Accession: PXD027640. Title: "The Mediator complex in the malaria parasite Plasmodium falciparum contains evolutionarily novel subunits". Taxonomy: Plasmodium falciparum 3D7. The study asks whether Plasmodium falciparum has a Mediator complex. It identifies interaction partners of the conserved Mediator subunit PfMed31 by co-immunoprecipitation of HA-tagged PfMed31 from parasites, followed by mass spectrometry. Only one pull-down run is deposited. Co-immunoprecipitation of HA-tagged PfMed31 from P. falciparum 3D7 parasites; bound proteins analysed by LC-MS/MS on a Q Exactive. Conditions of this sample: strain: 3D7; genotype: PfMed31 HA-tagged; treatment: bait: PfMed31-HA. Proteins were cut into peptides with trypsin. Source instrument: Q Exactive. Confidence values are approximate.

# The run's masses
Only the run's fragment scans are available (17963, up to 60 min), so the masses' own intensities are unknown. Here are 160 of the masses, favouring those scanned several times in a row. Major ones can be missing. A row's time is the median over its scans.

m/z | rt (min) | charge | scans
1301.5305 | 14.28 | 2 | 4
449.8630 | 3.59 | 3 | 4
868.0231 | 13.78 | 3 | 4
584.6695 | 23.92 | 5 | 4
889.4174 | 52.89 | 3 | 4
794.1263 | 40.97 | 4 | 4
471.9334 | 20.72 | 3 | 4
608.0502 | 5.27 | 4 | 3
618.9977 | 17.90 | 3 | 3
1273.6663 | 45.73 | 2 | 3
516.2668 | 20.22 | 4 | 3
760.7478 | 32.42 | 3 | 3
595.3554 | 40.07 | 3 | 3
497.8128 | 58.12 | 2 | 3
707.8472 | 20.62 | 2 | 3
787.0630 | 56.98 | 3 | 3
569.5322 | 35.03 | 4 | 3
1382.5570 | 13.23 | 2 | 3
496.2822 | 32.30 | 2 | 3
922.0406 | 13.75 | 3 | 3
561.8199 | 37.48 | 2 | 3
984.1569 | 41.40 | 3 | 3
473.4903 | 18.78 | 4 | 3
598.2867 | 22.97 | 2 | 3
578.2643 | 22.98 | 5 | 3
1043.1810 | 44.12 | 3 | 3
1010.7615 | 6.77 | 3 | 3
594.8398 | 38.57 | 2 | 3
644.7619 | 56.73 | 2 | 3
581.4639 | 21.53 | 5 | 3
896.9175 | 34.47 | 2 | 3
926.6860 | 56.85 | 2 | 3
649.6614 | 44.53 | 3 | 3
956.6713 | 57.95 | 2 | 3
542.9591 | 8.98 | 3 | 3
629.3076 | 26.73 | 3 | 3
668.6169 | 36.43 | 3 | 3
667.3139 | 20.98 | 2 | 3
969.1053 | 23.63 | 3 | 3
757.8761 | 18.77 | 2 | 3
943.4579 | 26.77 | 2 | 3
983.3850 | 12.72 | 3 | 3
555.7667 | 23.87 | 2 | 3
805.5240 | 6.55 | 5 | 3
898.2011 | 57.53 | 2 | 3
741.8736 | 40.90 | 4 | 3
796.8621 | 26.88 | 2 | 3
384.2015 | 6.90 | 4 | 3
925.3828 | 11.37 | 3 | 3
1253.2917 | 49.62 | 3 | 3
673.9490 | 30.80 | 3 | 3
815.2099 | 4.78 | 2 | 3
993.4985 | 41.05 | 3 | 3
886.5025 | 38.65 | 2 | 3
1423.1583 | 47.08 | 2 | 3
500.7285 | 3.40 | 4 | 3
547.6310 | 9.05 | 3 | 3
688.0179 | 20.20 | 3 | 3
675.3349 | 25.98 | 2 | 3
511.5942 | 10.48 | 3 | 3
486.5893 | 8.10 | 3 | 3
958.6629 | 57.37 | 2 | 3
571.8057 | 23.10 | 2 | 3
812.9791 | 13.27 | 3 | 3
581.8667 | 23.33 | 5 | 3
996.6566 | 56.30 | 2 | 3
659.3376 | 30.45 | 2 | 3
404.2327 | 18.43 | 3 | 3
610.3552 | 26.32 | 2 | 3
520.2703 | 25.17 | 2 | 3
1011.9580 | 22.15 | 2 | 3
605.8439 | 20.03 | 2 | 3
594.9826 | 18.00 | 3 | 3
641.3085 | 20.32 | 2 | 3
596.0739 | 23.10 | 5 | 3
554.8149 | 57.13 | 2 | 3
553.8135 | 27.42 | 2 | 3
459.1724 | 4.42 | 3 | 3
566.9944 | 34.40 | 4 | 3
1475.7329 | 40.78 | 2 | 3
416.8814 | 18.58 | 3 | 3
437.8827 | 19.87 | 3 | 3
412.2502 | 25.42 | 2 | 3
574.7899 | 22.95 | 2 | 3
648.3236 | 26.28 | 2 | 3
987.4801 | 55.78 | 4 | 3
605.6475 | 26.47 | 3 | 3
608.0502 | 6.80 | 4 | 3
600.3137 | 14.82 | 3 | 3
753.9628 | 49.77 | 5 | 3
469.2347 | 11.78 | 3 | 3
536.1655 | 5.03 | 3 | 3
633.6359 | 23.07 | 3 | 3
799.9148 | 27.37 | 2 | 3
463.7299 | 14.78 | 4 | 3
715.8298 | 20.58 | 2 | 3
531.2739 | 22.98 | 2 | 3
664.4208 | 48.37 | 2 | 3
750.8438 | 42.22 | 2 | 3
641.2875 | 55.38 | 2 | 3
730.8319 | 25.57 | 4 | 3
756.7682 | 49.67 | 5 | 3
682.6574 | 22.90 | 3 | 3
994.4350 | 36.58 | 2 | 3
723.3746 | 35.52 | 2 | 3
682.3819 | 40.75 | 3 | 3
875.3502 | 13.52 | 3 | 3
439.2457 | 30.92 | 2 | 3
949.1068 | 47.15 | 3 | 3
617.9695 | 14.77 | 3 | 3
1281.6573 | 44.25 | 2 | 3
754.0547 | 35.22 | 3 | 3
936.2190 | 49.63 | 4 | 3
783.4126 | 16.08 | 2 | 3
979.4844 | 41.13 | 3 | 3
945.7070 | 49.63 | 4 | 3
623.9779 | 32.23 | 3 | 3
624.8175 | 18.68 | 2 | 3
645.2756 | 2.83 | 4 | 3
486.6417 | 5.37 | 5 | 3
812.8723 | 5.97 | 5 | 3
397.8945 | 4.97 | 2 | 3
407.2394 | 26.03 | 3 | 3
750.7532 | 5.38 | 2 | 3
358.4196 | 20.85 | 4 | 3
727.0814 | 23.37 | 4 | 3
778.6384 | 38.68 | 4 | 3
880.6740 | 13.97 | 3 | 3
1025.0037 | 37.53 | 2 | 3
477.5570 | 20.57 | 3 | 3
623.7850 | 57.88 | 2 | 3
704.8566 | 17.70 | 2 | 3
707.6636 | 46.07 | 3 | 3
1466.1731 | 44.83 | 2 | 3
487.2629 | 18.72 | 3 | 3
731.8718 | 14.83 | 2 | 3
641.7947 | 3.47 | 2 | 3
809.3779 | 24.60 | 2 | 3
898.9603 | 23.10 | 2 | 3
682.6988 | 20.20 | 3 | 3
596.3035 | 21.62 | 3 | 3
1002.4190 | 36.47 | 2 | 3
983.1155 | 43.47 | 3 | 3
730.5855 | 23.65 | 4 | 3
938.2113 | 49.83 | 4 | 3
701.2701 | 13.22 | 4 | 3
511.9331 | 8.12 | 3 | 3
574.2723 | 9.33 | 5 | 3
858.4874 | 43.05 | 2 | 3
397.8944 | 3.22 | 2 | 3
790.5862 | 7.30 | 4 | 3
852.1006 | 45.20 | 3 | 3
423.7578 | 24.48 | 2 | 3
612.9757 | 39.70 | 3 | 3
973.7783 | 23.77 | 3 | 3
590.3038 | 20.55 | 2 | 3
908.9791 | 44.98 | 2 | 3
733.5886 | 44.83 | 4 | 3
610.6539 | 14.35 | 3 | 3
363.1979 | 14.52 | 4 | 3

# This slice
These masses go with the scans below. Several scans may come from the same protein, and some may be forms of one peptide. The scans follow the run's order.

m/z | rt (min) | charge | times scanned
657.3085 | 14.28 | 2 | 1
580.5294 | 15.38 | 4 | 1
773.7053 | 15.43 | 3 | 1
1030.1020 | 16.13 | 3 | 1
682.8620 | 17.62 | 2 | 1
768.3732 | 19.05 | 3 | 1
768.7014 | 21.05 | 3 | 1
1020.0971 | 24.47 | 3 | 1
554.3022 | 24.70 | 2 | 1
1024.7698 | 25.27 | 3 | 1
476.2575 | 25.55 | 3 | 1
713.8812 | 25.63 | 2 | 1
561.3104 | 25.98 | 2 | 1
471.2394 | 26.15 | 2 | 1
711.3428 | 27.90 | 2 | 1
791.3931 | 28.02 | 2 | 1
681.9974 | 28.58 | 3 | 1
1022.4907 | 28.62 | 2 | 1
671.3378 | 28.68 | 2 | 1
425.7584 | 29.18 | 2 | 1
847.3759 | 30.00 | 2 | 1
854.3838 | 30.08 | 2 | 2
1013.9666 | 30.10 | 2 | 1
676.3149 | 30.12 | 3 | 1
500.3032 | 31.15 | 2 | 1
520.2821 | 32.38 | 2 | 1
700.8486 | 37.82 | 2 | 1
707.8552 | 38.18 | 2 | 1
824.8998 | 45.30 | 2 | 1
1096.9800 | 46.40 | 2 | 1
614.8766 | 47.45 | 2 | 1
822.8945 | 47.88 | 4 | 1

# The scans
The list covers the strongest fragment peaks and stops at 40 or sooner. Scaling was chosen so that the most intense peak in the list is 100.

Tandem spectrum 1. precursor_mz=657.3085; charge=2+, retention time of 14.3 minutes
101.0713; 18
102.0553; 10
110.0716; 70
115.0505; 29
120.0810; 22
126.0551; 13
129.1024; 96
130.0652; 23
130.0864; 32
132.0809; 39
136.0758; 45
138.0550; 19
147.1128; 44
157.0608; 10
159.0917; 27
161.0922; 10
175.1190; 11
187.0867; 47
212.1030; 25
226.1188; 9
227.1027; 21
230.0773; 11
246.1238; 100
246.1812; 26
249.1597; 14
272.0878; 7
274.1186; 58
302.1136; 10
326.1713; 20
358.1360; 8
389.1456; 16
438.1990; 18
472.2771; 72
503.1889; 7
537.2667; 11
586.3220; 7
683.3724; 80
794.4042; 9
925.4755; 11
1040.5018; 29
Sequence: SWDNQPNPEVK
Chance of being right: 0.99
Source protein: Mediator of RNA polymerase II transcription subunit 14 (cg2, O15801)
Annotated peaks: {"246.12": "a2", "129.10": "y1-18", "683.37": "y6", "472.28": "y4", "274.12": "b2", "147.11": "y1", "130.09": "y1-17", "1040.50": "y9", "159.09": "immonium W", "246.18": "y2", "212.10": "int(PN)", "227.10": "int(PE)", "326.17": "int(PEV)", "101.07": "immonium Q", "438.20": "int(PNPE)", "389.15": "b3", "230.08": "int(DN)", "925.48": "y8", "537.27": "int(PNPEV)", "102.06": "immonium E", "302.11": "int(WD)", "794.40": "y7-17", "226.12": "int(QP)", "358.14": "int(DNQ)", "503.19": "b4", "586.32": "y5"}

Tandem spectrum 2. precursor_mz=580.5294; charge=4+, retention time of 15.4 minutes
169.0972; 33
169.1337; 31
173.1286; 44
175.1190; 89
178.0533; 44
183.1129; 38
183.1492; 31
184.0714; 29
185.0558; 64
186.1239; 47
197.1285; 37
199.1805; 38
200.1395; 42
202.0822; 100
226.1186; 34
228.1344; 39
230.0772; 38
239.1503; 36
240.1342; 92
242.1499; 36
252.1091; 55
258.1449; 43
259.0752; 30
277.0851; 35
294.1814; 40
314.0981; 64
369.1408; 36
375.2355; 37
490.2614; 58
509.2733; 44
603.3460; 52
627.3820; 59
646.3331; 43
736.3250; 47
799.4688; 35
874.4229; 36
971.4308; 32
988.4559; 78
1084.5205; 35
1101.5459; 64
Sequence: SNEM(+15.99)IQKEEILNNNHNTFK
Chance of being right: 0.90
Source protein: Mediator of RNA polymerase II transcription subunit 14 (cg2, O15801)
Annotated peaks: {"202.08": "b2", "988.46": "y8", "314.10": "b3-17", "185.06": "b2-17", "1101.55": "y9", "509.27": "y4", "646.33": "y5", "294.18": "y2", "874.42": "y7", "1084.52": "y9-17", "971.43": "y8-17", "184.07": "b2-18"}

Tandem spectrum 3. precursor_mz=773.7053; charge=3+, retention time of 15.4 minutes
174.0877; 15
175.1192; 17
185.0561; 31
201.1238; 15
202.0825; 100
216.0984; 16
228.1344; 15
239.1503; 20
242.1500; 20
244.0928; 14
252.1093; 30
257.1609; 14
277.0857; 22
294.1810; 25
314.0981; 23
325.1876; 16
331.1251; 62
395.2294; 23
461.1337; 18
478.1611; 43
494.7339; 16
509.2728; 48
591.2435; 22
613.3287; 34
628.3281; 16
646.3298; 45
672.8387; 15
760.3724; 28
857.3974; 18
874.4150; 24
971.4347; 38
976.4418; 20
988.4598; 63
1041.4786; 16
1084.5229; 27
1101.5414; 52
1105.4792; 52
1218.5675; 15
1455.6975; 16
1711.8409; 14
Same neutral mass as scan 2, at another charge and at about the same time. Shared peaks include that scan's b2, y2, y4, y5, y7, y8 and y9.
Sequence: SNEM(+15.99)IQKEEILNNNHNTFK
Chance of being right: 0.99
Source protein: Mediator of RNA polymerase II transcription subunit 14 (cg2, O15801)
Annotated peaks: {"202.08": "b2", "988.46": "y8", "331.13": "b3", "1105.48": "b9", "1101.54": "y9", "509.27": "y4", "646.33": "y5", "478.16": "b4", "971.43": "y8-17", "185.06": "b2-17", "252.11": "int(NH)", "760.37": "y6", "1084.52": "y9-17", "294.18": "y2", "874.42": "y7", "395.23": "y3", "314.10": "b3-17", "591.24": "b5", "277.09": "int(EM(+15.99))", "976.44": "b8", "242.15": "int(IQ)", "461.13": "b4-17", "857.40": "y7-17", "1455.70": "y12-17", "216.10": "int(NT)", "1041.48": "b9-64", "494.73": "y8^2+", "228.13": "int(LN)", "1218.57": "b10", "174.09": "a2", "244.09": "int(NE)", "257.16": "int(QK)", "1711.84": "y14-17"}

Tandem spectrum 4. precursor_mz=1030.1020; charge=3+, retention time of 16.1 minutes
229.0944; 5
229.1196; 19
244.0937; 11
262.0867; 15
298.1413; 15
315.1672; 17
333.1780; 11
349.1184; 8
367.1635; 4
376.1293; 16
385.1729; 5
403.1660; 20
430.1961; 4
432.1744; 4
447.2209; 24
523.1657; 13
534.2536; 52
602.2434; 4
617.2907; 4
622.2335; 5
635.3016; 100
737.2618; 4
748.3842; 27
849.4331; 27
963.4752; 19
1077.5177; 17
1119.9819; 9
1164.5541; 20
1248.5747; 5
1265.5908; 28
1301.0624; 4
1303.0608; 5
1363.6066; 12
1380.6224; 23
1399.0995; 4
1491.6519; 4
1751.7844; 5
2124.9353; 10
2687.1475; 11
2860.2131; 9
Sequence: DIC(+71.04)SNM(+15.99)VDDEKNEQDTSNNTITSNEGK
Chance of being right: 0.90
Source protein: Mediator of RNA polymerase II transcription subunit 14 (cg2, O15801)
Annotated peaks: {"635.30": "y6", "534.25": "y5", "1265.59": "y12", "748.38": "y7", "849.43": "y8", "447.22": "y4", "1380.62": "y13", "1164.55": "y11", "403.17": "b3", "963.48": "y9", "229.12": "b2", "315.17": "y3-18", "1077.52": "y10", "376.13": "int(C(+71.04)SN)", "262.09": "int(C(+71.04)S)", "523.17": "int(C(+71.04)SNM(+15.99))", "1363.61": "y13-17", "244.09": "int(NE)", "333.18": "y3", "1119.98": "y20^2+", "2860.21": "y25", "349.12": "int(SNM(+15.99))", "1751.78": "y16", "229.09": "int(NN)", "1248.57": "y12-17", "617.29": "y6-18", "430.20": "y4-17", "1491.65": "y14-17", "432.17": "int(QDTS)"}

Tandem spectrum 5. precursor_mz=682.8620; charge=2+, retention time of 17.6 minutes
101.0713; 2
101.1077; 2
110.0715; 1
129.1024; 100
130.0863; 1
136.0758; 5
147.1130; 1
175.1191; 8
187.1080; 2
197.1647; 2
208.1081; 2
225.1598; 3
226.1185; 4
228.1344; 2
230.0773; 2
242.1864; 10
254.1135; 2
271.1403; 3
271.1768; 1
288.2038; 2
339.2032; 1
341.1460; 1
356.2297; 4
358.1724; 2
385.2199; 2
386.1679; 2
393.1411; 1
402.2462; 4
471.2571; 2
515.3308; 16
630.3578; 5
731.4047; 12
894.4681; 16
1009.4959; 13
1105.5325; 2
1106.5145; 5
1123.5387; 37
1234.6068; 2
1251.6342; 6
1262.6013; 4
Sequence: LKNDYTDINLR
Chance of being right: 0.99
Source protein: Mediator of RNA polymerase II transcription subunit 14 (cg2, O15801)
Annotated peaks: {"1123.54": "y9", "894.47": "y7", "515.33": "y4", "1009.50": "y8", "731.40": "y6", "242.19": "b2", "175.12": "y1", "1251.63": "y10", "630.36": "y5", "136.08": "immonium Y", "1106.51": "y9-17", "356.23": "b3", "402.25": "y3", "225.16": "b2-17", "230.08": "int(ND)", "385.22": "y3-17", "1234.61": "y10-17", "288.20": "y2", "471.26": "b4", "101.11": "immonium K", "228.13": "int(IN)", "1105.53": "y9-18", "358.17": "int(KND)", "393.14": "int(NDY)", "271.18": "y2-17", "339.20": "b3-17"}

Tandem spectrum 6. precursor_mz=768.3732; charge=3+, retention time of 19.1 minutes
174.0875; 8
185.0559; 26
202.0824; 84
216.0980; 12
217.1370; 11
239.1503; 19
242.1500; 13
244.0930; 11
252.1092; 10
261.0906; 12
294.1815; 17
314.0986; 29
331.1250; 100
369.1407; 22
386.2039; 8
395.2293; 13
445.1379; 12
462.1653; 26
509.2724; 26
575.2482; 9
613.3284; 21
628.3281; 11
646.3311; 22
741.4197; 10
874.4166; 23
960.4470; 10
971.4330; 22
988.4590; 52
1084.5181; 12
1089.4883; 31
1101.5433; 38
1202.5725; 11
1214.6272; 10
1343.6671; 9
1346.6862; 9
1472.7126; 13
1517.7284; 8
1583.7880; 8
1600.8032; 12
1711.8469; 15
Against scan 2, the neutral mass is about 15.99 Da lighter. The peaks in common include that scan's b2, y2, y4, y5, y7, y8 and y9.
Sequence: SNEMIQKEEILNNNHNTFK
Chance of being right: 0.99
Source protein: Mediator of RNA polymerase II transcription subunit 14 (cg2, O15801)
Annotated peaks: {"331.13": "b3", "202.08": "b2", "988.46": "y8", "1101.54": "y9", "1089.49": "b9", "314.10": "b3-17", "185.06": "b2-17", "462.17": "b4", "509.27": "y4", "874.42": "y7", "646.33": "y5", "971.43": "y8-17", "294.18": "y2", "1711.85": "y14-17", "242.15": "int(IQ)", "1472.71": "y12", "395.23": "y3", "216.10": "int(NT)", "445.14": "b4-17", "1600.80": "y13", "1084.52": "y9-17", "261.09": "int(EM)", "1202.57": "b10", "244.09": "int(NE)", "252.11": "int(NH)", "1214.63": "y10", "960.45": "b8", "1343.67": "y11", "575.25": "b5", "174.09": "a2", "1583.79": "y13-17", "386.20": "int(QKE)"}

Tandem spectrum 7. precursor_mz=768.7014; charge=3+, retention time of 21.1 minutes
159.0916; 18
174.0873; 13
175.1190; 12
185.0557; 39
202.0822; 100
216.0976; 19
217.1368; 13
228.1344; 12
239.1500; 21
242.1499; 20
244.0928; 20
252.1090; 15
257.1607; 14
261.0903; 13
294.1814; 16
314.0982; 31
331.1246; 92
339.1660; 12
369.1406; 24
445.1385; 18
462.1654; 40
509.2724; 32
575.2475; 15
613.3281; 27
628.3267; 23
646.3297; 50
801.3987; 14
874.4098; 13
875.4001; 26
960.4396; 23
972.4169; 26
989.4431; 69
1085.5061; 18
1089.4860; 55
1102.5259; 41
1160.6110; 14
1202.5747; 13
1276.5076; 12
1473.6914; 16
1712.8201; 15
Compared with scan 6, this peptide measures about 0.98 Da heavier. The peaks in common include scan 6's b4, b5, b8, b9, b10, y2, y4 and y5. Shifted by that mass: scan 6's y7 to 875.40, y8 to 989.44, y9 to 1102.53, y12 to 1473.69.
Sequence: SNEMIQKEEILNNN(+0.98)HNTFK
Chance of being right: 0.80
Next best: SNEMIQKEEILNN(+0.98)NHNTFK, 0.15
Source protein: Mediator of RNA polymerase II transcription subunit 14 (cg2, O15801)
Annotated peaks (top candidate): {"202.08": "b2", "331.12": "b3", "989.44": "y8", "1089.49": "b9", "646.33": "y5", "1102.53": "y9", "462.17": "b4", "185.06": "b2-17", "509.27": "y4", "314.10": "b3-17", "972.42": "y8-17", "875.40": "y7", "960.44": "b8", "242.15": "int(IQ)", "244.09": "int(NE)", "216.10": "int(NT)", "445.14": "b4-17", "1085.51": "y9-17", "1473.69": "y12", "294.18": "y2", "575.25": "b5", "252.11": "int(HN)", "1712.82": "y14-17", "801.40": "y13^2+", "257.16": "int(QK)", "1202.57": "b10", "174.09": "a2", "261.09": "int(EM)", "228.13": "int(LN)"}

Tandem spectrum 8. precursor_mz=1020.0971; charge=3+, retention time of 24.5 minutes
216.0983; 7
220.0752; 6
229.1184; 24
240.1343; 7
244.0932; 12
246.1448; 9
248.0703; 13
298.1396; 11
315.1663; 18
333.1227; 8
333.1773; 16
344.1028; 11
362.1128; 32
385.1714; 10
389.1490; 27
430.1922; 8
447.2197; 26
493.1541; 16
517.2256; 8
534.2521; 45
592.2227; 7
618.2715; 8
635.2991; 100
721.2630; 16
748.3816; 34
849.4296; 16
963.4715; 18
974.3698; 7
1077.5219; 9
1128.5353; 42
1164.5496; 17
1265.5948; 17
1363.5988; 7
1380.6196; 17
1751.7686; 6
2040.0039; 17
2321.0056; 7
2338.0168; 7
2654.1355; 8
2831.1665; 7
Against scan 4, the neutral mass is about 30.01 Da lighter. The peaks in common include scan 4's y7, y8, y9, y10, y11, y12, y13 and y16.
Sequence: DIC(+57.02)SNMVDDEKNEQDTSNNTITSNEGK
Chance of being right: 0.99
Source protein: Mediator of RNA polymerase II transcription subunit 14 (cg2, O15801)
Annotated peaks: {"635.30": "y6", "534.25": "y5", "748.38": "y7", "362.11": "int(C(+57.02)SN)", "389.15": "b3", "447.22": "y4", "229.12": "b2", "315.17": "y3-18", "963.47": "y9", "1380.62": "y13", "1164.55": "y11", "1265.59": "y12", "721.26": "b6", "333.18": "y3", "849.43": "y8", "493.15": "int(C(+57.02)SNM)", "248.07": "int(C(+57.02)S)", "244.09": "int(NE)", "344.10": "int(C(+57.02)SN-18)", "1077.52": "y10", "517.23": "y5-17", "430.19": "y4-17", "618.27": "y6-17", "333.12": "int(SNM)", "2338.02": "y21", "2321.01": "y21-17", "1363.60": "y13-17", "216.10": "int(NT)", "220.08": "int(C(+57.02)S-28)", "1751.77": "y16"}

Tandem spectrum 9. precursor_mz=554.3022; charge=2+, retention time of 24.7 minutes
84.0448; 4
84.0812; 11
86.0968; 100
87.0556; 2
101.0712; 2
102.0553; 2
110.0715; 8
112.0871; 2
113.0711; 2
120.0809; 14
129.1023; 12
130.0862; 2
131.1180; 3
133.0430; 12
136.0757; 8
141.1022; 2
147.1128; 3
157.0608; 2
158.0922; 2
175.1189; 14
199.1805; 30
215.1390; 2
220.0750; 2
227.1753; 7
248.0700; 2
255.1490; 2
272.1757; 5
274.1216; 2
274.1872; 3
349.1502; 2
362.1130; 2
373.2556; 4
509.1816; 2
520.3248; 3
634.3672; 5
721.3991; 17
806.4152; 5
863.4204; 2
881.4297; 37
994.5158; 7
Sequence: ILC(+57.02)SNFVVR
Chance of being right: 0.99
Source protein: Mediator of RNA polymerase II transcription subunit 14 (cg2, O15801)
Annotated peaks: {"86.10": "immonium L/I", "881.43": "y7", "199.18": "a2", "721.40": "y6", "175.12": "y1", "120.08": "immonium F", "133.04": "immonium C(cam)", "994.52": "y8", "227.18": "b2", "634.37": "y5", "373.26": "y3", "274.19": "y2", "520.32": "y4", "87.06": "immonium N", "863.42": "y7-18", "509.18": "int(C(+57.02)SNF)", "362.11": "int(C(+57.02)SN)", "274.12": "int(LC(+57.02))", "248.07": "int(C(+57.02)S)", "349.15": "int(SNF)", "220.08": "int(C(+57.02)S-28)", "158.09": "y1-17", "112.09": "immonium R-17"}

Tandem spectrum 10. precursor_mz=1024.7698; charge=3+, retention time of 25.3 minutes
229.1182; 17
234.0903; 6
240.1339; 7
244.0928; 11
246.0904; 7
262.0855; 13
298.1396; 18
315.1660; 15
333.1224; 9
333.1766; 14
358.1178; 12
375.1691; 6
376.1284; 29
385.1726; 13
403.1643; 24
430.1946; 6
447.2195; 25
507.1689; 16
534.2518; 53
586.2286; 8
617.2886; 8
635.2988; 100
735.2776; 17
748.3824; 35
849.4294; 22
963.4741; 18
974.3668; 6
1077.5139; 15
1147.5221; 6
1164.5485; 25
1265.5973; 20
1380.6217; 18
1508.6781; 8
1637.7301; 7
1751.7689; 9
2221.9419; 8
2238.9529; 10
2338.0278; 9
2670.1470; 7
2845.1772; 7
Compared with scan 8, the neutral mass is about 14.02 Da heavier. Shared peaks include scan 8's y8, y9, y10, y11, y12, y13, y16 and y21. Moved by the same mass: that scan's b3 to 403.16, b6 to 735.28.
Sequence: DIC(+71.04)SNMVDDEKNEQDTSNNTITSNEGK
Chance of being right: 0.90
Source protein: Mediator of RNA polymerase II transcription subunit 14 (cg2, O15801)
Annotated peaks: {"635.30": "y6", "534.25": "y5", "748.38": "y7", "376.13": "int(C(+71.04)SN)", "1164.55": "y11", "447.22": "y4", "403.16": "b3", "849.43": "y8", "1265.60": "y12", "1380.62": "y13", "963.47": "y9", "229.12": "b2", "735.28": "b6", "507.17": "int(C(+71.04)SNM)", "1077.51": "y10", "315.17": "y3-18", "333.18": "y3", "262.09": "int(C(+71.04)S)", "358.12": "int(C(+71.04)SN-18)", "244.09": "int(NE)", "2238.95": "y20", "2338.03": "y21", "333.12": "int(SNM)", "1751.77": "y16", "586.23": "b5-18", "617.29": "y6-18", "1508.68": "y14", "2221.94": "y20-17", "1637.73": "y15", "246.09": "int(NM)", "2670.15": "y24", "1147.52": "y11-17", "430.19": "y4-17", "375.17": "a3", "234.09": "int(C(+71.04)S-28)"}

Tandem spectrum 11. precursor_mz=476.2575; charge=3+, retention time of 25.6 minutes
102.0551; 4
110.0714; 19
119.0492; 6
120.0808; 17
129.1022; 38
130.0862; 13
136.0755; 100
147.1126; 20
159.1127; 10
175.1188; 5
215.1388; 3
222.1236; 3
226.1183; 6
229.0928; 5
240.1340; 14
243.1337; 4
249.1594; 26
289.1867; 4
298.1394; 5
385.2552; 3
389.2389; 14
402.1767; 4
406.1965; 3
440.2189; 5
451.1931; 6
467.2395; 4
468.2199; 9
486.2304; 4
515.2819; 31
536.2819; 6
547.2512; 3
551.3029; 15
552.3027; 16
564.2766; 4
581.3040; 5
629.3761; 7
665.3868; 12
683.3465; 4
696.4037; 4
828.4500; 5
Sequence: EKNNLYLYLEK
Chance of being right: 0.99
Source protein: Mediator of RNA polymerase II transcription subunit 14 (cg2, O15801)
Annotated peaks: {"136.08": "immonium Y", "129.10": "y1-18", "147.11": "y1", "552.30": "y4", "389.24": "y3", "240.13": "b2-18", "130.09": "y1-17", "665.39": "y5", "468.22": "b4-18", "828.45": "y6", "581.30": "b5-18", "229.09": "int(NN)", "440.22": "int(YLY)", "486.23": "b4", "243.13": "int(LE)", "102.06": "a1", "215.14": "int(LE-28)", "406.20": "int(YLE)"}

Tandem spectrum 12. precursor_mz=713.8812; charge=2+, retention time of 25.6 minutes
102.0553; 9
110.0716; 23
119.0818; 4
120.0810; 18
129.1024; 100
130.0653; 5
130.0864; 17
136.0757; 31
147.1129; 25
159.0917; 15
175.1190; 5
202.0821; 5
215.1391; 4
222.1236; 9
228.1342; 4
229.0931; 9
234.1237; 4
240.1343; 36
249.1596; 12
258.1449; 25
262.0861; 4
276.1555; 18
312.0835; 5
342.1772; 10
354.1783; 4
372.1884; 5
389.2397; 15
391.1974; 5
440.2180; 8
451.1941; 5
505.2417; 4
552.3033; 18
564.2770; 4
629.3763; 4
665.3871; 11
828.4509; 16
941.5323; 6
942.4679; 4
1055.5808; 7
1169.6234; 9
Same neutral mass as scan 11, in a different charge state and at about the same time. Shared peaks include scan 11's y1, y3, y4, y5 and y6.
Sequence: EKNNLYLYLEK
Chance of being right: 0.99
Source protein: Mediator of RNA polymerase II transcription subunit 14 (cg2, O15801)
Annotated peaks: {"129.10": "y1-18", "240.13": "b2-18", "136.08": "immonium Y", "147.11": "y1", "258.14": "b2", "552.30": "y4", "276.16": "y2", "130.09": "y1-17", "828.45": "y6", "389.24": "y3", "665.39": "y5", "342.18": "int(NNL)", "1169.62": "y9", "229.09": "int(NN)", "102.06": "a1", "440.22": "int(YLY)", "1055.58": "y8", "941.53": "y7", "391.20": "int(NLY)", "372.19": "b3", "354.18": "b3-18", "228.13": "int(NL)", "505.24": "int(NNLY)"}

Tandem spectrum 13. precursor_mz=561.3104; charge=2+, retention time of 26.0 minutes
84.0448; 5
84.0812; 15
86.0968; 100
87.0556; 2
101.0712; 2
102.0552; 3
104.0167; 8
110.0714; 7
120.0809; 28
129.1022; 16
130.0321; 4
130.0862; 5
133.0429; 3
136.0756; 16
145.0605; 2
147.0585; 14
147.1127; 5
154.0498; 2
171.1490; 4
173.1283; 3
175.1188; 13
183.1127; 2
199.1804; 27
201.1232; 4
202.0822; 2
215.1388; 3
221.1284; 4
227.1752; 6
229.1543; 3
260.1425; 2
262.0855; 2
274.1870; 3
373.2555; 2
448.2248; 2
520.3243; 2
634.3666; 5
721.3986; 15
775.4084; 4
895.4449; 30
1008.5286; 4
Compared with scan 9, the neutral mass is about 14.02 Da heavier. The peaks in common include that scan's b2, y1, y2, y3, y4, y5 and y6. Moved by the same mass: scan 9's y7 to 895.44, y8 to 1008.53.
Sequence: ILC(+71.04)SNFVVR
Chance of being right: 0.90
Source protein: Mediator of RNA polymerase II transcription subunit 14 (cg2, O15801)
Annotated peaks: {"86.10": "immonium L/I", "895.44": "y7", "120.08": "immonium F", "199.18": "a2", "721.40": "y6", "175.12": "y1", "227.18": "b2", "634.37": "y5", "1008.53": "y8", "274.19": "y2", "448.22": "y7^2+", "520.32": "y4", "373.26": "y3", "87.06": "immonium N", "262.09": "int(C(+71.04)S)", "202.08": "int(SN)"}

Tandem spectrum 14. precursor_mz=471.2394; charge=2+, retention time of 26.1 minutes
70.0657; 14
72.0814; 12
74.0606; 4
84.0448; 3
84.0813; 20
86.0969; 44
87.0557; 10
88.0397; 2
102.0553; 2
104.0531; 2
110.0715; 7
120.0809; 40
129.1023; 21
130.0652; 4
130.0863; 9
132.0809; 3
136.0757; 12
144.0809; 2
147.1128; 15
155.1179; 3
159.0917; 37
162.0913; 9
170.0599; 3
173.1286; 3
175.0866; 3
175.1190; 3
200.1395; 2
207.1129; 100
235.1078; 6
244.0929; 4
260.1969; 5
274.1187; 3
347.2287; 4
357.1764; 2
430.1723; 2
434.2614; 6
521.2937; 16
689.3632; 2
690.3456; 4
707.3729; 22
Sequence: SFWSSSLK
Chance of being right: 0.99
Source protein: Mediator of RNA polymerase II transcription subunit 14 (cg2, O15801)
Annotated peaks: {"207.11": "a2", "86.10": "immonium L/I", "120.08": "immonium F", "159.09": "immonium W", "707.37": "y6", "129.10": "y1-18", "84.08": "immonium K-17", "521.29": "y5", "147.11": "y1", "130.09": "y1-17", "235.11": "b2", "434.26": "y4", "260.20": "y2", "347.23": "y3", "690.35": "y6-17", "274.12": "int(WS)", "689.36": "y6-18"}

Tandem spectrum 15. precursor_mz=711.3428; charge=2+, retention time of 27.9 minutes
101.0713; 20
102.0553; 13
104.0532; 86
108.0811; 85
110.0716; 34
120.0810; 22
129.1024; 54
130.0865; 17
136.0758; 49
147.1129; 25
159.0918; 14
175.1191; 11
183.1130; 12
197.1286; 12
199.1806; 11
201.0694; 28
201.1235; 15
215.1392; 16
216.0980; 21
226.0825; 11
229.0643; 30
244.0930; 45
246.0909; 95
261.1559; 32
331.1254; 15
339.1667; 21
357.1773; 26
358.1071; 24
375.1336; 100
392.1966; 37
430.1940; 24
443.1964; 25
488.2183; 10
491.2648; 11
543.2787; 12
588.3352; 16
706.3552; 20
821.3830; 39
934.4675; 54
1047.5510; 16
Sequence: MNEIIDTNVMNK
Chance of being right: 0.99
Source protein: Mediator of RNA polymerase II transcription subunit 14 (cg2, O15801)
Annotated peaks: {"375.13": "b3", "246.09": "b2", "104.05": "immonium M", "129.10": "y1-18", "934.47": "y8", "244.09": "int(NE)", "821.38": "y7", "392.20": "y3", "261.16": "y2", "229.06": "b2-17", "357.18": "int(NEI)", "147.11": "y1", "358.11": "b3-17", "430.19": "int(DTNV)", "339.17": "int(NEI-18)", "216.10": "int(TN)", "706.36": "y6", "130.09": "y1-17", "1047.55": "y9", "331.13": "int(DTN)", "102.06": "immonium E", "226.08": "int(NE-18)", "491.26": "y4", "488.22": "b4"}

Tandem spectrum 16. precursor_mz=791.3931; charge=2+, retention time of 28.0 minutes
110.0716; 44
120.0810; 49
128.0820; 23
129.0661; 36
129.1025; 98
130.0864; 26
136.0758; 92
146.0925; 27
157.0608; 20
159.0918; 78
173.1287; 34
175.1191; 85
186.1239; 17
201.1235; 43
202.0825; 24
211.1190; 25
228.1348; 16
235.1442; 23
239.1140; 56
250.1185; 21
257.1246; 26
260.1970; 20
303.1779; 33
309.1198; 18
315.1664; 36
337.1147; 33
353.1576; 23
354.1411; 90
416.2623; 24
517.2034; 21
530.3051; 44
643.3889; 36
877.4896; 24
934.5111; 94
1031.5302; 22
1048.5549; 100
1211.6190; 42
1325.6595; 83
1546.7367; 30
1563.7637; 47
Sequence: QQNYNGSFLNIQR
Chance of being right: 0.99
Source protein: Mediator of RNA polymerase II transcription subunit 14 (cg2, O15801)
Annotated peaks: {"1048.55": "y9", "934.51": "y8", "136.08": "immonium Y", "354.14": "b3-17", "175.12": "y1", "1325.66": "y11", "239.11": "b2-18", "120.08": "immonium F", "530.31": "y4", "1211.62": "y10", "643.39": "y5", "303.18": "y2", "257.12": "b2", "416.26": "y3", "877.49": "y7", "353.16": "b3-18", "1031.53": "y9-17", "517.20": "b4-17", "228.13": "int(LN)"}

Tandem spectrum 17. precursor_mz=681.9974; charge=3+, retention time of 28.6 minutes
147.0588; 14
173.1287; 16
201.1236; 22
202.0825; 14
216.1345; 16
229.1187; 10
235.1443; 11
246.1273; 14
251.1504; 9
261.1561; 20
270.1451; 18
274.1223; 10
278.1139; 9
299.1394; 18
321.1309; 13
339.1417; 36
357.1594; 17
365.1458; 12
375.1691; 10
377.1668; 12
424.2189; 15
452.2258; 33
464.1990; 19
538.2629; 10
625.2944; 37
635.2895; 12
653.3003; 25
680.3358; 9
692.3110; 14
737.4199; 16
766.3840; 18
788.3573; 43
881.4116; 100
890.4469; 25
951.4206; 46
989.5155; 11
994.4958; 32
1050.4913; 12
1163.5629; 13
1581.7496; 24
Sequence: NSHISNIDIVYYSNYNK
Chance of being right: 0.99
Source protein: Mediator of RNA polymerase II transcription subunit 14 (cg2, O15801)
Annotated peaks: {"881.41": "b8", "951.42": "y7", "788.36": "y6", "625.29": "y5", "339.14": "b3", "452.23": "b4", "994.50": "b9", "653.30": "b6", "201.12": "int(IS)", "261.16": "y2", "766.38": "b7", "173.13": "int(IS-28)", "424.22": "y3", "202.08": "b2", "321.13": "b3-18", "1050.49": "y8", "365.15": "int(YSN)", "635.29": "b6-18", "229.12": "int(ID)", "538.26": "y4", "278.11": "int(NY)", "251.15": "int(HI)"}

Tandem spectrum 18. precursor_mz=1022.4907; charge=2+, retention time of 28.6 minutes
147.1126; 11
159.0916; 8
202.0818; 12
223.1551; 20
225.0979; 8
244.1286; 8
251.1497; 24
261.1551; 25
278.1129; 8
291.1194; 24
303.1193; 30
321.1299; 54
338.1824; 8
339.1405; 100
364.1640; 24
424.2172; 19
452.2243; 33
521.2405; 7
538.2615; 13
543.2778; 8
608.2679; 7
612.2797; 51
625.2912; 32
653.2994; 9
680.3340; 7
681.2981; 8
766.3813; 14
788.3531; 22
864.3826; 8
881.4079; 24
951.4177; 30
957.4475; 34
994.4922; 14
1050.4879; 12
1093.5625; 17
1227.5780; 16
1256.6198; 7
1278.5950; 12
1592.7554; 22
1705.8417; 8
The same neutral mass as scan 17, in a different charge state and at about the same time. Recurring here: that scan's b9, y2, y3, y4, y5, y6, y7 and y8.
Sequence: NSHISNIDIVYYSNYNK
Chance of being right: 0.99
Source protein: Mediator of RNA polymerase II transcription subunit 14 (cg2, O15801)
Annotated peaks: {"339.14": "b3", "321.13": "b3-18", "452.22": "b4", "625.29": "y5", "951.42": "y7", "261.16": "y2", "881.41": "b8", "251.15": "int(HI)", "788.35": "y6", "1592.76": "y13", "223.16": "int(HI-28)", "424.22": "y3", "1093.56": "b10", "994.49": "b9", "766.38": "b7", "538.26": "y4", "202.08": "b2", "1050.49": "y8", "1278.60": "y10", "147.11": "y1", "653.30": "b6", "225.10": "int(SH)", "278.11": "int(NY)", "338.18": "int(SHI)", "1705.84": "y14", "864.38": "b8-17", "244.13": "y2-17", "521.24": "b5-18", "1256.62": "b11", "608.27": "y5-17"}

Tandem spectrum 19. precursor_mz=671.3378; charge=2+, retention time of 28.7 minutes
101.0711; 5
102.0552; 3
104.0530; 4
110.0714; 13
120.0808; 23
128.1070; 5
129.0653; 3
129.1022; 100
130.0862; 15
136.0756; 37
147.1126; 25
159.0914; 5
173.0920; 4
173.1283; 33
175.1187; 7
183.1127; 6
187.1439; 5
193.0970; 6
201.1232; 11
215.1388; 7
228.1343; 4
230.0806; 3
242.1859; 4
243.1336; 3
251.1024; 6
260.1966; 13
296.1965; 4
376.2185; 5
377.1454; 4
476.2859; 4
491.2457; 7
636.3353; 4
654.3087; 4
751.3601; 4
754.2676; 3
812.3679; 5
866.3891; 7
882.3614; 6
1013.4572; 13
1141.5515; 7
Sequence: SLKFDDFNDIK
Chance of being right: 0.99
Source protein: Mediator of RNA polymerase II transcription subunit 14 (cg2, O15801)
Annotated peaks: {"129.10": "y1-18", "173.13": "a2", "147.11": "y1", "120.08": "immonium F", "130.09": "y1-17", "260.20": "y2", "1013.46": "y8", "201.12": "b2", "1141.55": "y9", "866.39": "y7", "183.11": "b2-18", "636.34": "y5", "242.19": "y2-18", "377.15": "int(DFN)", "476.29": "b4", "751.36": "y6"}

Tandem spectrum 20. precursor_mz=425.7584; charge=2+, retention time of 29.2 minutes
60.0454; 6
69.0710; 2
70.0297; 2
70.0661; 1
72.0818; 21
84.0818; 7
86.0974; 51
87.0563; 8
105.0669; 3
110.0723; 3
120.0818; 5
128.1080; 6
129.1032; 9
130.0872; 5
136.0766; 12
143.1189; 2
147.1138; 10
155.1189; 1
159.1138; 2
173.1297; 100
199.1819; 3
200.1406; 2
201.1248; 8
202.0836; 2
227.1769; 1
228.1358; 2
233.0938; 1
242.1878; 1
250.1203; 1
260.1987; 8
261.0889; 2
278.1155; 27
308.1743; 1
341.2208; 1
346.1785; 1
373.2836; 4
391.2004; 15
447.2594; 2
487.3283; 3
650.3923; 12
Sequence: SIYNLLK
Chance of being right: 0.85
Source protein: Mediator of RNA polymerase II transcription subunit 14 (cg2, O15801)
Annotated peaks: {"173.13": "a2", "86.10": "immonium L/I", "278.12": "int(YN)", "391.20": "int(IYN)", "136.08": "immonium Y", "650.39": "y5", "147.11": "y1", "129.10": "y1-18", "260.20": "y2", "201.12": "b2", "87.06": "immonium N", "84.08": "immonium K-17", "60.05": "a1", "130.09": "y1-17", "373.28": "y3", "487.33": "y4", "199.18": "int(LL-28)", "228.14": "int(NL)", "200.14": "int(NL-28)", "346.18": "b3-18", "341.22": "int(NLL)", "242.19": "y2-18", "250.12": "int(YN-28)", "227.18": "int(LL)"}

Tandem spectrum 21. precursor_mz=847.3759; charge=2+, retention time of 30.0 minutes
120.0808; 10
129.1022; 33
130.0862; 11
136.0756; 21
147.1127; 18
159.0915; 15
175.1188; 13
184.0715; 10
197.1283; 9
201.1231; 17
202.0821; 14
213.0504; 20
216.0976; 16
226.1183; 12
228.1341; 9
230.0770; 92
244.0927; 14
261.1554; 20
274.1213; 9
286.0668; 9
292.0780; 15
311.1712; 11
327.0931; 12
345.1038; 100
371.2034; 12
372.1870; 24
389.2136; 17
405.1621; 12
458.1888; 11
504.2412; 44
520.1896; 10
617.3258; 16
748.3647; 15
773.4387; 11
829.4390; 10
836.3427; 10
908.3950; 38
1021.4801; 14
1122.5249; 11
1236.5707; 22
Sequence: NDDINTIC(+57.02)MIDQNK
Chance of being right: 0.99
Source protein: Mediator of RNA polymerase II transcription subunit 14 (cg2, O15801)
Annotated peaks: {"345.10": "b3", "230.08": "b2", "504.24": "y4", "908.40": "y7", "129.10": "y1-18", "372.19": "y3-17", "1236.57": "y10", "213.05": "b2-17", "261.16": "y2", "147.11": "y1", "389.21": "y3", "617.33": "y5", "216.10": "int(NT)", "748.36": "y6", "292.08": "int(C(+57.02)M)", "244.09": "int(DQ)", "202.08": "a2", "1021.48": "y8", "405.16": "int(IC(+57.02)M)", "371.20": "y3-18", "327.09": "b3-18", "1122.52": "y9", "130.09": "y1-17", "458.19": "b4", "520.19": "int(C(+57.02)MID)", "228.13": "int(IN)", "274.12": "int(IC(+57.02))"}

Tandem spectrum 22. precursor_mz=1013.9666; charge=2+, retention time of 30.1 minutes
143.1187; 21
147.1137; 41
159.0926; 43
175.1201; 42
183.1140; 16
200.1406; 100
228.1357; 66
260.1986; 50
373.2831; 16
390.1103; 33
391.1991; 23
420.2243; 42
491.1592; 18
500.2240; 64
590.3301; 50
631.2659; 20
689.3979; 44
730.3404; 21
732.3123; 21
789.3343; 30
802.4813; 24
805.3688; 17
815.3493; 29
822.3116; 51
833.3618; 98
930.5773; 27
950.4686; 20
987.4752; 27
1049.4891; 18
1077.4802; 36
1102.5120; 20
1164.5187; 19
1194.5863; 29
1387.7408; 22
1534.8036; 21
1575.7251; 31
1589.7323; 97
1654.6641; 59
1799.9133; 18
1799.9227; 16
Sequence: NRNDMTTPFSTC(+57.02)NDILK
Chance of being right: 0.99
Source protein: Mediator of RNA polymerase II transcription subunit 14 (cg2, O15801)
Annotated peaks: {"833.36": "b7", "500.22": "b4", "1654.66": "b14", "260.20": "y2", "147.11": "y1", "1077.48": "b9", "390.11": "int(C(+57.02)ND)", "815.35": "b7-18", "1194.59": "y10", "732.31": "b6", "631.27": "b5", "950.47": "y8", "1164.52": "b10", "491.16": "int(TC(+57.02)ND)", "1049.49": "a9", "805.37": "a7", "373.28": "y3"}

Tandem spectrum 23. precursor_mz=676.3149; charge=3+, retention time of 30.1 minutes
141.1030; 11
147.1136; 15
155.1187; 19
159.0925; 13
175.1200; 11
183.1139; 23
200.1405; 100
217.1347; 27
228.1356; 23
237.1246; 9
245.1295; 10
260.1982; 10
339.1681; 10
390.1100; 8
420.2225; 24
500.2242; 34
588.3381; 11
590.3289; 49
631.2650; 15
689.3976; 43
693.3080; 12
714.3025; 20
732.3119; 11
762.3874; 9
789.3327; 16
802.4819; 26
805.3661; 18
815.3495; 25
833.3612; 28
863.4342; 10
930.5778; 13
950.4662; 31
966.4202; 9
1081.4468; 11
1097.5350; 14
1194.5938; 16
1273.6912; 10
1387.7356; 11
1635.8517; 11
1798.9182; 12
The same neutral mass as scan 22, at another charge and at about the same time. The peaks in common include that scan's b4, b5, b6, b7, y1, y2, y8 and y10.
Sequence: NRNDMTTPFSTC(+57.02)NDILK
Chance of being right: 0.99
Source protein: Mediator of RNA polymerase II transcription subunit 14 (cg2, O15801)
Annotated peaks: {"500.22": "b4", "950.47": "y8", "833.36": "b7", "815.35": "b7-18", "714.30": "b6-18", "805.37": "a7", "1194.59": "y10", "147.11": "y1", "631.27": "b5", "1097.54": "y9", "732.31": "b6", "260.20": "y2", "863.43": "y7", "762.39": "y6", "390.11": "int(C(+57.02)ND)"}

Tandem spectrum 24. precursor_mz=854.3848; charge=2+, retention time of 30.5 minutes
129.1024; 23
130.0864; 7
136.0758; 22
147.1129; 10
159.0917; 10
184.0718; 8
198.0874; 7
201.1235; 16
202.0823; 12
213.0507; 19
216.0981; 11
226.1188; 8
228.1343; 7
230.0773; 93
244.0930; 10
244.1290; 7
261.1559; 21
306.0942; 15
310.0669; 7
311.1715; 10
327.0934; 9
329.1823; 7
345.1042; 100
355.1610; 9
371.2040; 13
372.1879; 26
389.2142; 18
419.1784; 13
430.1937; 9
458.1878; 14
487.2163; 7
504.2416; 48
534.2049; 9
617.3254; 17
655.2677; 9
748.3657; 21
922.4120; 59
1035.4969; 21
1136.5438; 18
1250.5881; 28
Against scan 21, this peptide measures about 14.02 Da heavier. Shared peaks include scan 21's b3, b4, y1, y2, y3, y4, y5 and y6. Moved by the same mass: scan 21's y7 to 922.41, y8 to 1035.50, y9 to 1136.54, y10 to 1250.59.
Sequence: NDDINTIC(+71.04)MIDQNK
Chance of being right: 0.90
Source protein: Mediator of RNA polymerase II transcription subunit 14 (cg2, O15801)
Annotated peaks: {"345.10": "b3", "230.08": "b2", "922.41": "y7", "504.24": "y4", "1250.59": "y10", "372.19": "y3-17", "129.10": "y1-18", "748.37": "y6", "261.16": "y2", "1035.50": "y8", "213.05": "b2-17", "1136.54": "y9", "389.21": "y3", "617.33": "y5", "306.09": "int(C(+71.04)M)", "458.19": "b4", "371.20": "y3-18", "419.18": "int(IC(+71.04)M)", "202.08": "a2", "216.10": "int(NT)", "244.09": "int(DQ)", "147.11": "y1", "311.17": "int(INT-18)", "655.27": "b6-18", "327.09": "b3-18", "430.19": "a4", "534.20": "int(C(+71.04)MID)", "130.09": "y1-17", "198.09": "int(NT-18)", "329.18": "int(INT)", "228.13": "int(IN)", "487.22": "y4-17", "244.13": "y2-17"}

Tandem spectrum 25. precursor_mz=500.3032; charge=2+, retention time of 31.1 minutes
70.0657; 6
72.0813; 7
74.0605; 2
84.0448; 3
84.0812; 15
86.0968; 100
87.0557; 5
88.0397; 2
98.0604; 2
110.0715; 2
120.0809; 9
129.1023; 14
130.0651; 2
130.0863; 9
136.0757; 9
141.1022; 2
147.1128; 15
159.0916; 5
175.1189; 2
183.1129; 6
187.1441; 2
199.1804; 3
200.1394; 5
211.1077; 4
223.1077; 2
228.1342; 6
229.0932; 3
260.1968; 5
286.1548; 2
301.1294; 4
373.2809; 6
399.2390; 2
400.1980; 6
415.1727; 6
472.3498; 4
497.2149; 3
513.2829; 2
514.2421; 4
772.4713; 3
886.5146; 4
Sequence: INNWVLIK
Chance of being right: 0.99
Source protein: Mediator of RNA polymerase II transcription subunit 14 (cg2, O15801)
Annotated peaks: {"86.10": "immonium L/I", "84.08": "immonium K-17", "147.11": "y1", "129.10": "y1-18", "130.09": "y1-17", "72.08": "immonium V", "373.28": "y3", "228.13": "b2", "415.17": "int(NNW)", "400.20": "int(NWV)", "260.20": "y2", "159.09": "immonium W", "200.14": "a2", "87.06": "immonium N", "301.13": "int(NW)", "211.11": "b2-17", "886.51": "y7", "472.35": "y4", "514.24": "int(NNWV)", "229.09": "int(NN)", "772.47": "y6", "513.28": "int(NWVL)", "286.15": "int(WV)", "399.24": "int(WVL)"}

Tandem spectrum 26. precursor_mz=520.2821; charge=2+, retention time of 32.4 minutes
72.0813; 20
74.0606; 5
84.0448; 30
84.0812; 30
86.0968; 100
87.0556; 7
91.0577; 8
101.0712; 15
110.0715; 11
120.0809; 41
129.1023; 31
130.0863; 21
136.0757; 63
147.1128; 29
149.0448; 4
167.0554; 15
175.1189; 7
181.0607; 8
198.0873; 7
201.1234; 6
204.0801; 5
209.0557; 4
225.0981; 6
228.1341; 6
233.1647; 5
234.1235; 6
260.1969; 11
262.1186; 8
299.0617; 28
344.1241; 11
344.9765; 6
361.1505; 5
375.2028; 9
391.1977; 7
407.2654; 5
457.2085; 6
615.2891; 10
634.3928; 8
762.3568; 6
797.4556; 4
Sequence: QNYLNFIK
Chance of being right: 0.99
Source protein: Mediator of RNA polymerase II transcription subunit 14 (cg2, O15801)
Annotated peaks: {"86.10": "immonium L/I", "136.08": "immonium Y", "120.08": "immonium F", "129.10": "y1-18", "84.04": "immonium Q-17", "84.08": "immonium K-17", "147.11": "y1", "130.09": "y1-17", "101.07": "a1", "260.20": "y2", "615.29": "b5-18", "375.20": "int(LNF)", "262.12": "int(NF)", "634.39": "y5", "87.06": "immonium N", "391.20": "int(NYL)", "225.10": "b2-18", "228.13": "int(LN)", "762.36": "b6-18", "234.12": "int(NF-28)", "407.27": "y3", "797.46": "y6"}

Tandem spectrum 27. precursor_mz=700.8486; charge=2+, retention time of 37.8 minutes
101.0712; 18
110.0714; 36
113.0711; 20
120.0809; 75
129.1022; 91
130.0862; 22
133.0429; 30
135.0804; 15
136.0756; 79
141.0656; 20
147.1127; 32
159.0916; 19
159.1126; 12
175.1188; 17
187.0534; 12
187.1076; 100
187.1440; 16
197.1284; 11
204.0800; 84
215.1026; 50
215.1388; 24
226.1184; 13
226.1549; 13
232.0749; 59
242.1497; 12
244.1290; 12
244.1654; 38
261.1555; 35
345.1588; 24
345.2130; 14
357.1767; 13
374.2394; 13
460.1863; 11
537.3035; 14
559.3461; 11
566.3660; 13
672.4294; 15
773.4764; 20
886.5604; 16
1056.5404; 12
Sequence: C(+57.02)ALDLQYYINK
Chance of being right: 0.99
Source protein: Mediator of RNA polymerase II transcription subunit 14 (cg2, O15801)
Annotated peaks: {"129.10": "y1-18", "204.08": "a2", "136.08": "immonium Y", "232.07": "b2", "261.16": "y2", "147.11": "y1", "133.04": "a1", "345.16": "b3", "130.09": "y1-17", "101.07": "immonium Q", "537.30": "y4", "357.18": "int(DLQ)", "374.24": "y3", "1056.54": "y8", "244.13": "y2-17", "460.19": "b4"}

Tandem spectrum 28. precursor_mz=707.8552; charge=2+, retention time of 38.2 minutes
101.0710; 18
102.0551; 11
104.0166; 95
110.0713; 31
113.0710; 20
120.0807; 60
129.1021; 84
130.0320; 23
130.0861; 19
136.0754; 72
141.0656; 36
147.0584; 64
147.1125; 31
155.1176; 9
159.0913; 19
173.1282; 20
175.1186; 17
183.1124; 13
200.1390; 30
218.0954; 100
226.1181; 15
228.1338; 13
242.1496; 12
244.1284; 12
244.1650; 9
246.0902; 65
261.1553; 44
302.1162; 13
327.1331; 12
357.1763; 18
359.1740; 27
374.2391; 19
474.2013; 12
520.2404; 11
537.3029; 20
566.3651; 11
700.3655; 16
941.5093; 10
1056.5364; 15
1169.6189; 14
Against scan 27, this peptide measures about 14.01 Da heavier. Recurring here: that scan's y1, y2, y3, y4 and y8. Moved by the same mass: that scan's b2 to 246.09, b3 to 359.17, b4 to 474.20.
Sequence: C(+71.04)ALDLQYYINK
Chance of being right: 0.70
Source protein: Mediator of RNA polymerase II transcription subunit 14 (cg2, O15801), if the peptide is right
Annotated peaks: {"218.10": "a2", "129.10": "y1-18", "136.08": "immonium Y", "246.09": "b2", "147.06": "a1", "261.16": "y2", "147.11": "y1", "200.14": "int(IN-28)", "359.17": "b3", "537.30": "y4", "374.24": "y3", "130.09": "y1-17", "357.18": "int(DLQ)", "101.07": "immonium Q", "700.37": "y5", "1056.54": "y8", "1169.62": "y9", "228.13": "int(IN)", "474.20": "b4", "244.13": "y2-17", "242.15": "int(LQ)", "327.13": "int(YY)", "520.24": "int(DLQY)", "941.51": "y7"}

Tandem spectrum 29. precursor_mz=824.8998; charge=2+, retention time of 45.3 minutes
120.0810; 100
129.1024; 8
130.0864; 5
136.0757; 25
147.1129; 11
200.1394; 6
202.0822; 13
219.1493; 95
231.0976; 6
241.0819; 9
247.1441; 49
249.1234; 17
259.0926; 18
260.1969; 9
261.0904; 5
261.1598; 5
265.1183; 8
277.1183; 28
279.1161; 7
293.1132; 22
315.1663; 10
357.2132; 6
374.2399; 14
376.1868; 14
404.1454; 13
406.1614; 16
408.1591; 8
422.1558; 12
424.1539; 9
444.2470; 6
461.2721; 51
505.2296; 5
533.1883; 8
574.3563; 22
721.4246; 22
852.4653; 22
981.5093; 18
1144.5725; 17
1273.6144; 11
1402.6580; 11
Sequence: VFEEYEMFISNIK
Chance of being right: 0.99
Source protein: Mediator of RNA polymerase II transcription subunit 14 (cg2, O15801)
Annotated peaks: {"120.08": "immonium F", "219.15": "a2", "461.27": "y4", "247.14": "b2", "277.12": "int(FE)", "136.08": "immonium Y", "293.11": "int(EY)", "852.47": "y7", "574.36": "y5", "721.42": "y6", "259.09": "int(EE)", "981.51": "y8", "1144.57": "y9", "249.12": "int(FE-28)", "406.16": "int(FEE)", "374.24": "y3", "376.19": "b3", "202.08": "int(SN)", "404.15": "int(EEY-18)", "422.16": "int(EEY)", "1402.66": "y11", "147.11": "y1", "1273.61": "y10", "315.17": "int(ISN)", "260.20": "y2", "424.15": "int(YEM)", "241.08": "int(EE-18)", "129.10": "y1-18", "265.12": "int(EY-28)", "408.16": "int(EMF)", "279.12": "int(MF)", "231.10": "int(EE-28)", "444.25": "y4-17", "357.21": "y3-17", "261.09": "int(EM)", "130.09": "y1-17", "505.23": "b4", "261.16": "int(FI)"}

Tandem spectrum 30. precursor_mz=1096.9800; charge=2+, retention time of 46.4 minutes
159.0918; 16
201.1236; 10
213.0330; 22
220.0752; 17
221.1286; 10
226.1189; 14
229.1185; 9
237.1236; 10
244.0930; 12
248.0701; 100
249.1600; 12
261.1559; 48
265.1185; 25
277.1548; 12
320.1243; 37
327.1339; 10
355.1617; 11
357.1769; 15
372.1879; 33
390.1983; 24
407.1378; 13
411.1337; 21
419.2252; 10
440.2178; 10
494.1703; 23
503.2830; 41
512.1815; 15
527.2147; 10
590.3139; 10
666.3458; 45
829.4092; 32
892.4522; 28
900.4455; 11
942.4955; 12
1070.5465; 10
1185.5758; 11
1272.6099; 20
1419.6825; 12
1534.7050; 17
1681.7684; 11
Sequence: SC(+57.02)YTFDFSNELYYLENK
Chance of being right: 0.99
Source protein: Mediator of RNA polymerase II transcription subunit 14 (cg2, O15801)
Annotated peaks: {"248.07": "b2", "261.16": "y2", "666.35": "y5", "503.28": "y4", "372.19": "y3-18", "829.41": "y6", "265.12": "int(YT)", "390.20": "y3", "494.17": "b4-18", "411.13": "b3", "1272.61": "y10", "220.08": "a2", "1534.71": "y12", "357.18": "int(NEL)", "512.18": "b4", "942.50": "y7", "244.09": "int(NE)", "249.16": "int(LY-28)", "277.15": "int(LY)", "1419.68": "y11", "1185.58": "y9", "1681.77": "y13", "237.12": "int(YT-28)", "527.21": "int(YTFD)", "327.13": "int(YY)", "440.22": "int(LYY)"}

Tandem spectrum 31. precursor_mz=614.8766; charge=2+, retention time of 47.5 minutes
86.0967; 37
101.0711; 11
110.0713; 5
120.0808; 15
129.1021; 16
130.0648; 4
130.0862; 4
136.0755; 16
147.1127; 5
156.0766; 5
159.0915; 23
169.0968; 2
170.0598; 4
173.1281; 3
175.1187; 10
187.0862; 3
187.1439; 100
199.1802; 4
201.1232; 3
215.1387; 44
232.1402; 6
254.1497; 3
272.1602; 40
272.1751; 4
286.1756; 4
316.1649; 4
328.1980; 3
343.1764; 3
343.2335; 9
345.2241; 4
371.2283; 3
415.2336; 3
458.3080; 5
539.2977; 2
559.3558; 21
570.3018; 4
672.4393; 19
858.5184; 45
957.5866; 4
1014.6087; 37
Sequence: TLGVWLTLLGR
Chance of being right: 0.99
Source protein: Mediator of RNA polymerase II transcription subunit 14 (cg2, O15801)
Annotated peaks: {"187.14": "a2", "858.52": "y7", "215.14": "b2", "272.16": "b3", "86.10": "immonium L/I", "1014.61": "y9", "159.09": "immonium W", "559.36": "y5", "672.44": "y6", "175.12": "y1", "343.23": "a4", "232.14": "y2", "458.31": "y4", "957.59": "y8", "345.22": "y3", "371.23": "b4", "343.18": "int(GVW)", "254.15": "b3-18", "328.20": "y3-17", "539.30": "b5-18"}

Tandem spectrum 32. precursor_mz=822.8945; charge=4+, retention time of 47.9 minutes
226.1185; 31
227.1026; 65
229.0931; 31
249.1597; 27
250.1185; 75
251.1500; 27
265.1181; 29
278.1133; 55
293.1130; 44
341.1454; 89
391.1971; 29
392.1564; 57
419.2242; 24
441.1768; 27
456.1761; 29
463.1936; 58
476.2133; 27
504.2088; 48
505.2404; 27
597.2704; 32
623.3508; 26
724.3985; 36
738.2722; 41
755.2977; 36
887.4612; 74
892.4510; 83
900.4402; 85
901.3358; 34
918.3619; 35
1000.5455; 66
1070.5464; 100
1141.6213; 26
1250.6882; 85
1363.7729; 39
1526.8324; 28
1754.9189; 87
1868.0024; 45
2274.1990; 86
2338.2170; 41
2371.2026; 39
Sequence: NANYYEYPENYINNYILHLYTSFNKK
Chance of being right: 0.99
Source protein: Mediator of RNA polymerase II transcription subunit 14 (cg2, O15801)
Annotated peaks: {"341.15": "int(PEN)", "1754.92": "y14", "1250.69": "y10", "250.12": "int(NY-28)", "887.46": "y7", "1000.55": "y8", "227.10": "int(PE)", "463.19": "b4", "392.16": "int(NNY)", "278.11": "int(NY)", "504.21": "int(YPEN)", "1868.00": "y15", "293.11": "int(YE)", "738.27": "b6-17", "1363.77": "y11", "2371.20": "y19", "724.40": "y6", "755.30": "b6", "918.36": "b7", "901.34": "b7-17", "229.09": "int(NN)", "265.12": "int(YT)", "391.20": "int(NYI)", "456.18": "int(YYE)", "1526.83": "y12", "441.18": "int(NYY)", "505.24": "int(NYIN)", "251.15": "int(LH)", "623.35": "y5"}

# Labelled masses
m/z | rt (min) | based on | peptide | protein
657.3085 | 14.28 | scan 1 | SWDNQPNPEVK | cg2
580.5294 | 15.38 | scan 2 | SNEM(+15.99)IQKEEILNNNHNTFK | cg2
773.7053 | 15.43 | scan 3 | SNEM(+15.99)IQKEEILNNNHNTFK | cg2
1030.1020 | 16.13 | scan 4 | DIC(+71.04)SNM(+15.99)VDDEKNEQDTSNNTITSNEGK | cg2
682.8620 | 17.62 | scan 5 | LKNDYTDINLR | cg2
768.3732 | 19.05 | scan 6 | SNEMIQKEEILNNNHNTFK | cg2
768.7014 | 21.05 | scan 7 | SNEMIQKEEILNNN(+0.98)HNTFK (site uncertain) | cg2
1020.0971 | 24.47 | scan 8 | DIC(+57.02)SNMVDDEKNEQDTSNNTITSNEGK | cg2
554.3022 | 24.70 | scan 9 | ILC(+57.02)SNFVVR | cg2
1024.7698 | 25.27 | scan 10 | DIC(+71.04)SNMVDDEKNEQDTSNNTITSNEGK | cg2
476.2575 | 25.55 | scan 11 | EKNNLYLYLEK | cg2
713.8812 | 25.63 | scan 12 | EKNNLYLYLEK | cg2
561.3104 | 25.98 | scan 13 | ILC(+71.04)SNFVVR | cg2
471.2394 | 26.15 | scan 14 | SFWSSSLK | cg2
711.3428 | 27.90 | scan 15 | MNEIIDTNVMNK | cg2
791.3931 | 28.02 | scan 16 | QQNYNGSFLNIQR | cg2
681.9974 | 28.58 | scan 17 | NSHISNIDIVYYSNYNK | cg2
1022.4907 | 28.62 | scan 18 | NSHISNIDIVYYSNYNK | cg2
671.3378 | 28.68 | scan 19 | SLKFDDFNDIK | cg2
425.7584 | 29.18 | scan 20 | SIYNLLK | cg2
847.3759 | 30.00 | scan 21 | NDDINTIC(+57.02)MIDQNK | cg2
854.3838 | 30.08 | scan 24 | NDDINTIC(+71.04)MIDQNK | cg2
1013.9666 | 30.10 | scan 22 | NRNDMTTPFSTC(+57.02)NDILK | cg2
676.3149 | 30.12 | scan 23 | NRNDMTTPFSTC(+57.02)NDILK | cg2
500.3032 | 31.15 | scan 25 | INNWVLIK | cg2
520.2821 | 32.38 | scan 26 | QNYLNFIK | cg2
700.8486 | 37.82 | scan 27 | C(+57.02)ALDLQYYINK | cg2
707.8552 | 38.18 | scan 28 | C(+71.04)ALDLQYYINK (uncertain) | cg2, if the peptide is right
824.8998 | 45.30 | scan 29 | VFEEYEMFISNIK | cg2
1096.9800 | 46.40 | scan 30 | SC(+57.02)YTFDFSNELYYLENK | cg2
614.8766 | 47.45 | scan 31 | TLGVWLTLLGR | cg2
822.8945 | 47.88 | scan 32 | NANYYEYPENYINNYILHLYTSFNKK | cg2

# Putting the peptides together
- Scans 1, 2, 3, 4, 5, 6, 7, 8, 9, 10, 11, 12, 13, 14, 15, 16, 17, 18, 19, 20, 21, 22, 23, 24, 25, 26, 27, 29, 30, 31 and 32: 21 peptides of Mediator of RNA polymerase II transcription subunit 14 (cg2, O15801). These scans cover residues 1240-1247, 1252-1262, 1265-1290, 1375-1388, 1398-1444, 1469-1511, 1541-1559, 1562-1578, 1601-1611, 1614-1620, 1744-1756, 1844-1851, 1869-1881, 1916-1937, 1957-1967 and 2170-2180 of its 2742 residues. Scan 28 may belong here too.